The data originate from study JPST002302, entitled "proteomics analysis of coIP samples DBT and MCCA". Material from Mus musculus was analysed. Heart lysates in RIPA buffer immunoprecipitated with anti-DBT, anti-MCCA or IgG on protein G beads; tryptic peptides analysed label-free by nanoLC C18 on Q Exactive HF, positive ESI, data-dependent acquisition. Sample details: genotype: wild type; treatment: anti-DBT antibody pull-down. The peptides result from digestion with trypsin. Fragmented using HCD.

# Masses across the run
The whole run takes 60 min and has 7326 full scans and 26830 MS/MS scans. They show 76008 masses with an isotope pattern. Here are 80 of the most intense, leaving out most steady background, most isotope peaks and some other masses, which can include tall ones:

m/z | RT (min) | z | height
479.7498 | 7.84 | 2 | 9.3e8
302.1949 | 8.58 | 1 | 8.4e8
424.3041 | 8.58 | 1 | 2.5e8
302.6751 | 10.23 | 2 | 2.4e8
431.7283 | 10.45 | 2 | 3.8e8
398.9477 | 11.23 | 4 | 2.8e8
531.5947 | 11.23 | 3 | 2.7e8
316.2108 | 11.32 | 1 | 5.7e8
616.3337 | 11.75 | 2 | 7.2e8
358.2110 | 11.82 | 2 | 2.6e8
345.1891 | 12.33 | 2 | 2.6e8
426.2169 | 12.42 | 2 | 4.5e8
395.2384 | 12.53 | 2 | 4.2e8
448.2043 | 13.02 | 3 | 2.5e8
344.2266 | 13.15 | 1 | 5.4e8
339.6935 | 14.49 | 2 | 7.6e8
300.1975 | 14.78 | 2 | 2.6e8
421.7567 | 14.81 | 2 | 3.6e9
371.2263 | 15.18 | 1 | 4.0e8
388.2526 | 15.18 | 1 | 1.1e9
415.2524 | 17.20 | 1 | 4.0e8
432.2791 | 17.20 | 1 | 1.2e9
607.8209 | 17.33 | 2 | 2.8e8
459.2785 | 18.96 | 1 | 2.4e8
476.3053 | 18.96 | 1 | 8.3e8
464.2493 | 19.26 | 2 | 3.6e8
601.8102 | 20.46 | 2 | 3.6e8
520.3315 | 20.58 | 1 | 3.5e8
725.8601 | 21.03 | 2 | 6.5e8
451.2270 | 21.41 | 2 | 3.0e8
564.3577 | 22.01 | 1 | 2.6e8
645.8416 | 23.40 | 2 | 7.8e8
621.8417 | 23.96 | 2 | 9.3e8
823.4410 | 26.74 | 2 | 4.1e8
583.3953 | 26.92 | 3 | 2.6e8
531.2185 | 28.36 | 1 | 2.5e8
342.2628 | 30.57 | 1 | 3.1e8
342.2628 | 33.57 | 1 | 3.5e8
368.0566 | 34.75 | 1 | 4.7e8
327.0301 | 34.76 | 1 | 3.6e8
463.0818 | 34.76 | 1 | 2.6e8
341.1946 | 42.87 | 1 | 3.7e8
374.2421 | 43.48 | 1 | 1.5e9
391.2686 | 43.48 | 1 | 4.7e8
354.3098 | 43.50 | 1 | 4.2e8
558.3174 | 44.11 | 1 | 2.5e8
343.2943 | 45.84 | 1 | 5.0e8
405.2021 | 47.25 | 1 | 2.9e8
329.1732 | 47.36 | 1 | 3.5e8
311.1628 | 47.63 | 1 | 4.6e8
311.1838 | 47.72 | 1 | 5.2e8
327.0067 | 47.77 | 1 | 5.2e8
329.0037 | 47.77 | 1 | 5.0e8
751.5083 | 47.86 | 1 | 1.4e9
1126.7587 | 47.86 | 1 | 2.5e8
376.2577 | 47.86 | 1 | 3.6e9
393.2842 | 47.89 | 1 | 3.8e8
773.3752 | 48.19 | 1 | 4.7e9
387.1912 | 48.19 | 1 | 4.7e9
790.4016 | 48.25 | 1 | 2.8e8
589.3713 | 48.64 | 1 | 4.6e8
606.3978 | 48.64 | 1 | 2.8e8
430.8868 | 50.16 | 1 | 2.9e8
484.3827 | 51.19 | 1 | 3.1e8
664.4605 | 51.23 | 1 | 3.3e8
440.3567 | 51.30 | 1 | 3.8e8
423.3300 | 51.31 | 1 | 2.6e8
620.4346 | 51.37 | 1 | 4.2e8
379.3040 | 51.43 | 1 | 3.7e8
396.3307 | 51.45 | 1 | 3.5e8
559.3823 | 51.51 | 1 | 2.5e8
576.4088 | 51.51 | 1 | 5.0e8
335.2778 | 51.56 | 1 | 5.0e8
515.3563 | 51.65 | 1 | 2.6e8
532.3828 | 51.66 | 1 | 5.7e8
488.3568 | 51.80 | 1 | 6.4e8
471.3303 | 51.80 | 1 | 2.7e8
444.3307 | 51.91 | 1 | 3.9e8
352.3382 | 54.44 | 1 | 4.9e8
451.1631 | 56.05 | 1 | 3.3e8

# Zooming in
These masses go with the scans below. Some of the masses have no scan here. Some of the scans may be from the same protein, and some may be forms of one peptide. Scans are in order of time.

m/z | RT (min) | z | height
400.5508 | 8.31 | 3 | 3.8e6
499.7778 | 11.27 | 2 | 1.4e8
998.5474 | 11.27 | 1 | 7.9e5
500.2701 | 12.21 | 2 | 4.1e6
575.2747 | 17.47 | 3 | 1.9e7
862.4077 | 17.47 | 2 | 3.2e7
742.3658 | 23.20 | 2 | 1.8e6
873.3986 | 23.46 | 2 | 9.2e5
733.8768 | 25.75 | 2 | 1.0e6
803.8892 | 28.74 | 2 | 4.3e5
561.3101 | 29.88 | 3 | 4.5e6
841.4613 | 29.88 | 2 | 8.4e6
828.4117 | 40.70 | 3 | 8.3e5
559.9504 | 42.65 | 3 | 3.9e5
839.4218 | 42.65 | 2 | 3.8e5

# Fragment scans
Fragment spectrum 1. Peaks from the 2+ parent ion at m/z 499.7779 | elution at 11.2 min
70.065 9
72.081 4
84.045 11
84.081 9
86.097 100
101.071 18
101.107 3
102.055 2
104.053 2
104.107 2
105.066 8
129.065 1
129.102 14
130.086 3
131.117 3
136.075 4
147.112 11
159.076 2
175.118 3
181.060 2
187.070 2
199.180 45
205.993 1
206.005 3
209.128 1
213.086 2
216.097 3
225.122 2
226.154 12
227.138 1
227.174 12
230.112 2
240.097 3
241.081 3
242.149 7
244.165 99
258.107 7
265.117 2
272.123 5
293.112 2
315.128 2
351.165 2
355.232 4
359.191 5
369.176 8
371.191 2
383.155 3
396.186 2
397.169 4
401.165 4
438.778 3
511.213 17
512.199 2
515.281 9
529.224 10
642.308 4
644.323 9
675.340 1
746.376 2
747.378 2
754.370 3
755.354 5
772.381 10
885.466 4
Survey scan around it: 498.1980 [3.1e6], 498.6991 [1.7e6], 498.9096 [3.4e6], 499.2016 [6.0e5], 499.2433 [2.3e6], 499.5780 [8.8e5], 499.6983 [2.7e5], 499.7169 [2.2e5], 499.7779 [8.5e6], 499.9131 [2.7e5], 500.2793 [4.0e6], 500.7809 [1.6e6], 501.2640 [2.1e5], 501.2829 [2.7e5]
Ions assigned: 147.112 y1; 244.165 y2; 359.191 y3; 515.281 y5; 644.323 y6; 772.381 y7; 885.466 y8; 227.174 b2; 355.232 b3; 129.102 y1-18; 130.086 y1-17; 226.154 y2-18; 227.138 y2-17; 754.370 y7-18; 755.354 y7-17; 199.180 a2; 159.076 int. EG-28; 187.070 int. EG; 213.086 int. DP; 230.112 int. QE-28; 240.097 int. QE-18; 242.149 int. LQ; 258.107 int. QE; 272.123 int. GVD; 315.128 int. QEG; 369.176 int. GVDP; 371.191 int. LQE; 401.165 int. EGVD; 70.065 imm. P; 72.081 imm. V; 84.045 imm. E-18; 84.081 imm. K-17; 86.097 imm. L/I; 101.071 imm. Q; 101.107 imm. K; 102.055 imm. E
Putative peptide: ILQEGVDPK
Certainty: 0.99
Next best: none close

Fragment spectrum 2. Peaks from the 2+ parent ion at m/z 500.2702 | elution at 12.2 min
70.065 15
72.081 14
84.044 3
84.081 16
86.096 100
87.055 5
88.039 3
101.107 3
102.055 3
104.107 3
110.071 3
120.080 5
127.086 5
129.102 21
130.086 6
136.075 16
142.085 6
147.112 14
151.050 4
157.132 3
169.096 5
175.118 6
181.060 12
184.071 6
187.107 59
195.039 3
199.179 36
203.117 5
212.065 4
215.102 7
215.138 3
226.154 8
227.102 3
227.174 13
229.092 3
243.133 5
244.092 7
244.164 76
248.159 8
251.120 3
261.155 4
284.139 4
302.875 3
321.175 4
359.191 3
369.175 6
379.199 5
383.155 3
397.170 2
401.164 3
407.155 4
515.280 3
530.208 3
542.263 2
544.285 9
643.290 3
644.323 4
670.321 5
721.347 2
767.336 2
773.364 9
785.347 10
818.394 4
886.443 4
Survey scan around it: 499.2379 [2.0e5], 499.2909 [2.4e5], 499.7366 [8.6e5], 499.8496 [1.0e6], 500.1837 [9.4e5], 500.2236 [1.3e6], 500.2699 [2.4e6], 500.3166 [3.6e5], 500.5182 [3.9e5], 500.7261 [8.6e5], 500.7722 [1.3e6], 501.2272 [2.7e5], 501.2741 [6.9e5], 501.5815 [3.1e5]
Compared with scan 1, the neutral mass is about 0.98 Da heavier. Shared peaks include that scan's b2, y1, y2, y3, y5 and y6. Moved by the same mass: scan 1's y7 to 773.364, y8 to 886.443.
Ions assigned: 147.112 y1; 244.164 y2; 359.191 y3; 515.280 y5; 644.323 y6; 773.364 y7; 886.443 y8; 227.174 b2; 129.102 y1-18; 130.086 y1-17; 226.154 y2-18; 199.179 a2; 187.107 int. VD-28; 215.102 int. VD; 215.138 int. LQ(+0.98)-28; 243.133 int. LQ(+0.98); 369.175 int. GVDP; 401.164 int. EGVD; 70.065 imm. P; 72.081 imm. V; 84.044 imm. E-18; 84.081 imm. K-17; 86.096 imm. L/I; 88.039 imm. D; 101.107 imm. K; 102.055 imm. E
Putative peptide: ILQ(+0.98)EGVDPK
Certainty: 0.99
Next best: none close

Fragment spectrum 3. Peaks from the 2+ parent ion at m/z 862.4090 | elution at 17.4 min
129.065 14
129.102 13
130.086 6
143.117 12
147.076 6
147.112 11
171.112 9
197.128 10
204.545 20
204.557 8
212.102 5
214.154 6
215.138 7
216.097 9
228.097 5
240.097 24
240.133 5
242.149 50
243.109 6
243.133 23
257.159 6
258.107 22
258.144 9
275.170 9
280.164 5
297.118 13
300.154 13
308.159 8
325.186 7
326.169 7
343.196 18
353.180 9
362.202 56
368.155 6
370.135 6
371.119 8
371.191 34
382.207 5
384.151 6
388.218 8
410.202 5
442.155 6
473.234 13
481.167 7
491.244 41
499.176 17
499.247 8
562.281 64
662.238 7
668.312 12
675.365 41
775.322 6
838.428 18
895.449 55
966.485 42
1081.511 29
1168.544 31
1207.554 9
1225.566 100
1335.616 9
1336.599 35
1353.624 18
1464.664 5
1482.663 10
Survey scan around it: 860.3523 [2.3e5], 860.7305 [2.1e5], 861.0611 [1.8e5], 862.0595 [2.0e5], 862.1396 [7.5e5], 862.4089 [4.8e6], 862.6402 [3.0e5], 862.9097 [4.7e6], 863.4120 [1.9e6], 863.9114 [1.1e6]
Ions assigned: 147.112 y1; 275.170 y2; 362.202 y3; 491.244 y4; 562.281 y5; 675.365 y6; 838.428 y7; 895.449 y8; 966.485 y9; 1081.511 y10; 1168.544 y11; 1225.566 y12; 1353.624 y13; 1482.663 y14; 129.065 b2; 242.149 b3; 371.191 b4; 499.247 b5; 129.102 y1-18; 130.086 y1-17; 257.159 y2-18; 258.144 y2-17; 473.234 y4-18; 1207.554 y12-18; 1335.616 y13-18; 1336.599 y13-17; 668.312 y13-18(2+); 1464.664 y14-18; 353.180 b4-18; 214.154 a3; 343.196 a4; 143.117 int. GL-28; 171.112 int. GL; 215.138 int. LE-28; 216.097 int. SQ; 240.097 int. EQ-18; 243.133 int. LE; 258.107 int. EQ; 300.154 int. GLE
Putative peptide: AGLEQGSDAGYLAESQK
Certainty: 0.99
Next best: none close

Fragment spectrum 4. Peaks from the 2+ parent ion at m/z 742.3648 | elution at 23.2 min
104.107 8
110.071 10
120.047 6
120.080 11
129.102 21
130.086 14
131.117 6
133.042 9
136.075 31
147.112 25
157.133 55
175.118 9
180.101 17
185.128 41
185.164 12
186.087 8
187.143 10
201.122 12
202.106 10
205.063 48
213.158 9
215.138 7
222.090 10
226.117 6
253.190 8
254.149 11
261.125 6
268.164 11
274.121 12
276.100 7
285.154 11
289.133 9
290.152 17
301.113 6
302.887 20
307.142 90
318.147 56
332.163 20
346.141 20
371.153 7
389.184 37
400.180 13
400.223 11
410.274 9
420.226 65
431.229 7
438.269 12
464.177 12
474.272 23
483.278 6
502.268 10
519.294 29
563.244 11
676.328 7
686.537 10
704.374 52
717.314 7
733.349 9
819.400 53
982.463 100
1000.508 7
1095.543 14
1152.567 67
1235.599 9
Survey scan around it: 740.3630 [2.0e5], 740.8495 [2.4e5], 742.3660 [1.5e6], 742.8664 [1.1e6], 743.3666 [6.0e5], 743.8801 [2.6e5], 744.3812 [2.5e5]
Ions assigned: 147.112 y1; 307.142 y2; 420.226 y3; 519.294 y4; 704.374 y6; 819.400 y7; 982.463 y8; 1095.543 y9; 1152.567 y10; 185.128 b2; 332.163 b3; 389.184 b4; 502.268 b5; 129.102 y1-18; 130.086 y1-17; 289.133 y2-18; 1235.599 y11-64; 268.164 b3-64; 438.269 b5-64; 1000.508 b10-64; 157.133 a2; 474.272 a5; 185.164 int. VL-28; 186.087 int. GQ; 205.063 int. M(+15.99)G; 213.158 int. VL; 261.125 int. LM(+15.99); 274.121 int. LC(+57.02); 285.154 int. GQV; 301.113 int. N(+0.98)GQ; 318.147 int. LM(+15.99)G; 400.180 int. N(+0.98)GQV; 431.229 int. LM(+15.99)GL; 464.177 int. YN(+0.98)GQ; 133.042 imm. C(cam); 136.075 imm. Y
Putative peptide: ALM(+15.99)GLYN(+0.98)GQVLC(+57.02)K
Certainty: 0.99
Next best: none close

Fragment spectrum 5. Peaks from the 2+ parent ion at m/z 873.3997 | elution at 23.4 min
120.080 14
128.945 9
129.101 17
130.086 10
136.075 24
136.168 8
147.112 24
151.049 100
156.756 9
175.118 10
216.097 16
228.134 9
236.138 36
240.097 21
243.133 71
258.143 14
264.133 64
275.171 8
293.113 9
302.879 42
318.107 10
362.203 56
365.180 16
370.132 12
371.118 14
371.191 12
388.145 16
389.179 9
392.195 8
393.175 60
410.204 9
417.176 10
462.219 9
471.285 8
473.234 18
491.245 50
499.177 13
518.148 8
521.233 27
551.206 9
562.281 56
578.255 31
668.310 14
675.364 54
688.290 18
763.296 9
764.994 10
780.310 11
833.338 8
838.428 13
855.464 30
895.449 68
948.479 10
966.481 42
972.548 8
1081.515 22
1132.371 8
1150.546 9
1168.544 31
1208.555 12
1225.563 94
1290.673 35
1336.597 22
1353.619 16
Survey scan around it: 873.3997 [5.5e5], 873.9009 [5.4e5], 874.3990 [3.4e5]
Ions assigned: -
Putative peptide: unidentified

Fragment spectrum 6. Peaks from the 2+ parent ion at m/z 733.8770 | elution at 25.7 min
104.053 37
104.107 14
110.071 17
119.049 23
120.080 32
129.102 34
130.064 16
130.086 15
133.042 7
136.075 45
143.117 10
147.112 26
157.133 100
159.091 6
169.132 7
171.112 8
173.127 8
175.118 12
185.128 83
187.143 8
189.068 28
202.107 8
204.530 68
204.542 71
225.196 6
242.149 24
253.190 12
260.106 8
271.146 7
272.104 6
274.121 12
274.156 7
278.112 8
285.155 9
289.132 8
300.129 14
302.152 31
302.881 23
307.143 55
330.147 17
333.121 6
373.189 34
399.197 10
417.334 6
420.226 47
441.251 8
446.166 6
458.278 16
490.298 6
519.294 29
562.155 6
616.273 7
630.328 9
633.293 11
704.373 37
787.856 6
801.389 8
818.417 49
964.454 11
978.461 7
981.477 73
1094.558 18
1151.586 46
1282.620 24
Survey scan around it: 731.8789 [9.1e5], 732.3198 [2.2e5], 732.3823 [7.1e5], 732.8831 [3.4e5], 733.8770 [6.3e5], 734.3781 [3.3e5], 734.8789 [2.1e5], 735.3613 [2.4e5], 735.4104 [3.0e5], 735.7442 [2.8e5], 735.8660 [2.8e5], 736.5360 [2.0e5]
Against scan 4, this peptide measures about 16.98 Da lighter. Shared peaks include scan 4's b2, y1, y2, y3, y4 and y6.
Ions assigned: 147.112 y1; 307.143 y2; 420.226 y3; 519.294 y4; 704.373 y6; 818.417 y7; 981.477 y8; 1094.558 y9; 1151.586 y10; 1282.620 y11; 185.128 b2; 373.189 b4; 129.102 y1-18; 130.086 y1-17; 289.132 y2-18; 630.328 y5-17; 801.389 y7-17; 964.454 y8-17; 157.133 a2; 143.117 int. GL-28; 171.112 int. GL; 189.068 int. MG; 274.121 int. LC(+57.02); 278.112 int. YN; 285.155 int. GQV; 300.129 int. NGQ; 302.152 int. LMG; 399.197 int. NGQV; 104.053 imm. M; 133.042 imm. C(cam); 136.075 imm. Y
Putative peptide: ALMGLYNGQVLC(+57.02)K
Certainty: 0.99
Next best: none close

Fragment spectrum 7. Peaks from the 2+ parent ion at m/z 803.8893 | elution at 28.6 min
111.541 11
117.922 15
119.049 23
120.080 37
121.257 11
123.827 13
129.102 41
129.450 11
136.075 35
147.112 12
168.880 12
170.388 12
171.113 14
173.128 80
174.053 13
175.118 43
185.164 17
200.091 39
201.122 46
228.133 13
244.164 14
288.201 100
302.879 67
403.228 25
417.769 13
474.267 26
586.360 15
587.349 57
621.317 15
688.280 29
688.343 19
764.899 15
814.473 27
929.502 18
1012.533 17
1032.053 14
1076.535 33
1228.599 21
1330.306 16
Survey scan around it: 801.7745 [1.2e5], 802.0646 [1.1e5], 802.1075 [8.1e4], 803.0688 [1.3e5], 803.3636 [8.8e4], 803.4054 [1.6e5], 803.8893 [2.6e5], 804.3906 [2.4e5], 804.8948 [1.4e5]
Ions assigned: 175.118 y1; 288.201 y2; 403.228 y3; 474.267 y4; 587.349 y5; 814.473 y7; 929.502 y8; 1076.535 y9; 201.122 b2; 1012.533 y9-64; 173.128 a2; 228.133 int. LN
Putative peptide: SLNSEM(+15.99)DNILAN(+0.98)LR
Certainty: 0.99
Next best: none close

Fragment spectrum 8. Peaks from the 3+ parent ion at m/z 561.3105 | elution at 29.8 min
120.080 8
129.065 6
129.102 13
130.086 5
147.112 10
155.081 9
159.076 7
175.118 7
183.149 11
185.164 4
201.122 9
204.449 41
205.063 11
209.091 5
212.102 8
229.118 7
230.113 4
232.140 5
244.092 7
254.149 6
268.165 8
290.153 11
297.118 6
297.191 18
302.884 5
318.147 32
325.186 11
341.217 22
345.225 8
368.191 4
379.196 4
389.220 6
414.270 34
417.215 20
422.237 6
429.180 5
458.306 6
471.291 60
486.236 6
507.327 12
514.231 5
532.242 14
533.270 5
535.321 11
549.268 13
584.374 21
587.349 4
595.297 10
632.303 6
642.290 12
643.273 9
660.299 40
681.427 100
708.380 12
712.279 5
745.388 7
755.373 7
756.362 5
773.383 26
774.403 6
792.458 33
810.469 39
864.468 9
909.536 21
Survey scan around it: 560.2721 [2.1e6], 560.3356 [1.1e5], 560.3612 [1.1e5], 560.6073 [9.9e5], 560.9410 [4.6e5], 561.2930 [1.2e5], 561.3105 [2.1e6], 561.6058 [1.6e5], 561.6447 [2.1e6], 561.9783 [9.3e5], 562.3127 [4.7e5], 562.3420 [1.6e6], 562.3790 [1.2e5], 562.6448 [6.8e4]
Ions assigned: 147.112 y1; 414.270 y4; 471.291 y5; 584.374 y6; 681.427 y7; 341.217 y7(2+); 810.469 y8; 909.536 y9; 205.063 b2; 318.147 b3; 417.215 b4; 532.242 b5; 660.299 b6; 773.383 b7; 129.102 y1-18; 130.086 y1-17; 792.458 y8-18; 254.149 b3-64; 514.231 b5-18; 642.290 b6-18; 643.273 b6-17; 755.373 b7-18; 756.362 b7-17; 290.153 a3; 389.220 a4; 632.303 a6; 745.388 a7; 155.081 int. GP; 201.122 int. VE-28; 212.102 int. GPG; 229.118 int. VE; 244.092 int. DQ; 268.165 int. PLG; 325.186 int. LGPG; 422.237 int. PLGPG; 535.321 int. PLGPGI
Putative peptide: M(+15.99)GLVDQLVEPLGPGIK
Certainty: 0.99
Next best: none close

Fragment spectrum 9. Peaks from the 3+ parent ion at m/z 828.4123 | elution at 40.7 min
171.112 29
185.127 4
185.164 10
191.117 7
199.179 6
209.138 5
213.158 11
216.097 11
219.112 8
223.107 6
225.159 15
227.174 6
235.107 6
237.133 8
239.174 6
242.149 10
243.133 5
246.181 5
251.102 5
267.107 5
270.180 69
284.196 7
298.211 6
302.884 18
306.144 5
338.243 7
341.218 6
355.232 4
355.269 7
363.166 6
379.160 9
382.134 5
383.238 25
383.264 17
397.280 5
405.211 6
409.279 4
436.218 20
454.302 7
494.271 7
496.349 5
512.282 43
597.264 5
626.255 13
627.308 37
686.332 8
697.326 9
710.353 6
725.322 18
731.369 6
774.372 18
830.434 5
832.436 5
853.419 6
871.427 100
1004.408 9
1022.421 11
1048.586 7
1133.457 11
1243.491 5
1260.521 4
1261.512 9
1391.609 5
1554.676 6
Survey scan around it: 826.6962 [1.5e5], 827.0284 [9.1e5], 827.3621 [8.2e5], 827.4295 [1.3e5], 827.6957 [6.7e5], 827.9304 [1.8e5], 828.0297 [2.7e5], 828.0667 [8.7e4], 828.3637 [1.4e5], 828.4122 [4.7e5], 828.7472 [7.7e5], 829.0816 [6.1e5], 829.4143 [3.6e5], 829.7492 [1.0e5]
Ions assigned: 246.181 y2; 383.238 y3; 512.282 y4; 627.308 y5; 774.372 y6; 871.427 y7; 436.218 y7(2+); 1022.421 y8; 1391.609 y11; 1554.676 y12; 171.112 b2; 270.180 b3; 383.264 b4; 496.349 b5; 494.271 y4-18; 853.419 y7-18; 1004.408 y8-18; 1133.457 y9-17; 1260.521 y10-18; 1261.512 y10-17; 355.269 a4; 185.127 int. IA; 185.164 int. LV-28; 191.117 int. AF-28; 199.179 int. LI-28; 209.138 int. HV-28; 213.158 int. LV; 216.097 int. SQ; 219.112 int. AF; 227.174 int. LI; 235.107 int. FS; 237.133 int. HV; 242.149 int. LQ; 267.107 int. EH; 298.211 int. LIA; 306.144 int. AFS; 363.166 int. FSQ; 379.160 int. SQY; 382.134 int. DEH; 397.280 int. VLIA; 405.211 int. QYL; 626.255 int. PFDEH; 725.322 int. PFDEHV
Putative peptide: GLVLIAFSQYLQQC(+47.98)PFDEHVK
Certainty: 0.90
Next best: none close

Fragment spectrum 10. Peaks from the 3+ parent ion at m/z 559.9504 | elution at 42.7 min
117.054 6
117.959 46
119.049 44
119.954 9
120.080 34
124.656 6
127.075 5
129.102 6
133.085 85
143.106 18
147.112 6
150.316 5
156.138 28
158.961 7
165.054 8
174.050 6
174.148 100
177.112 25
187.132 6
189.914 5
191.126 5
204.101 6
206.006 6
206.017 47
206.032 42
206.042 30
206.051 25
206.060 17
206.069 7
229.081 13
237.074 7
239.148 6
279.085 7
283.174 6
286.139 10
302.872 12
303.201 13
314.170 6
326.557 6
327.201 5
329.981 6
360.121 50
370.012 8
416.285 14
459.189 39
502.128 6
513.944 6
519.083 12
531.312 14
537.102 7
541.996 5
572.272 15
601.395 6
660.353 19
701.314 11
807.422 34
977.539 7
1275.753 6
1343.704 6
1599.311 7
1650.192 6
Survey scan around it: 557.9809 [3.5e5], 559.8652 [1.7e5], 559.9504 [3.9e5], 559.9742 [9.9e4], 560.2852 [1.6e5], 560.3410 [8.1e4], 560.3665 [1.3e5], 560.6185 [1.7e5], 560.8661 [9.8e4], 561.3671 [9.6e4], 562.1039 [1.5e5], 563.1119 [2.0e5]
Ions assigned: 147.112 y1; 303.201 y3; 416.285 y4; 531.312 y5; 660.353 y6; 807.422 y7; 229.081 b2; 360.121 b3; 459.189 b4; 572.272 b5; 701.314 b6; 129.102 y1-18; 286.139 int. DLG; 314.170 int. IEA; 120.080 imm. F
Putative peptide: (+42.01)-ADMVIEAVFEDLGVK
Certainty: 0.90
Next best: none close

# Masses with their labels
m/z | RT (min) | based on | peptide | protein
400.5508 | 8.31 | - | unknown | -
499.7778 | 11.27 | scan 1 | ILQEGVDPK | Hadha
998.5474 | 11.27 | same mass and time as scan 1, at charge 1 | ILQEGVDPK | Hadha
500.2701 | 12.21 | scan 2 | ILQ(+0.98)EGVDPK | Hadha
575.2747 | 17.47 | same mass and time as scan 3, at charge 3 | AGLEQGSDAGYLAESQK | Hadha
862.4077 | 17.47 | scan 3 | AGLEQGSDAGYLAESQK | Hadha
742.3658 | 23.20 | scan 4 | ALM(+15.99)GLYN(+0.98)GQVLC(+57.02)K | Hadha
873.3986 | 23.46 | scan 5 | unknown | -
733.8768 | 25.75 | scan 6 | ALMGLYNGQVLC(+57.02)K | Hadha
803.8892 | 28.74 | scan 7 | SLNSEM(+15.99)DNILAN(+0.98)LR | Hadha
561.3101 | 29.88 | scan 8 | M(+15.99)GLVDQLVEPLGPGIK | Hadha
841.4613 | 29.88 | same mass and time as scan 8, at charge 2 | M(+15.99)GLVDQLVEPLGPGIK | Hadha
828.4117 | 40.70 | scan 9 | GLVLIAFSQYLQQC(+47.98)PFDEHVK | ALB of Bos taurus, a contaminant
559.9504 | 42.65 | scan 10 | (+42.01)-ADMVIEAVFEDLGVK | Hadha
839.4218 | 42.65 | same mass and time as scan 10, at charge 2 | (+42.01)-ADMVIEAVFEDLGVK | Hadha

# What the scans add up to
- Scans 1, 2, 3, 4, 6, 7, 8 and 10: 6 peptides of Trifunctional enzyme subunit alpha, mitochondrial (Hadha, Q8BMS1). These scans cover residues 215-230, 310-326, 338-350, 441-455, 561-569 and 647-660 of its 763 residues.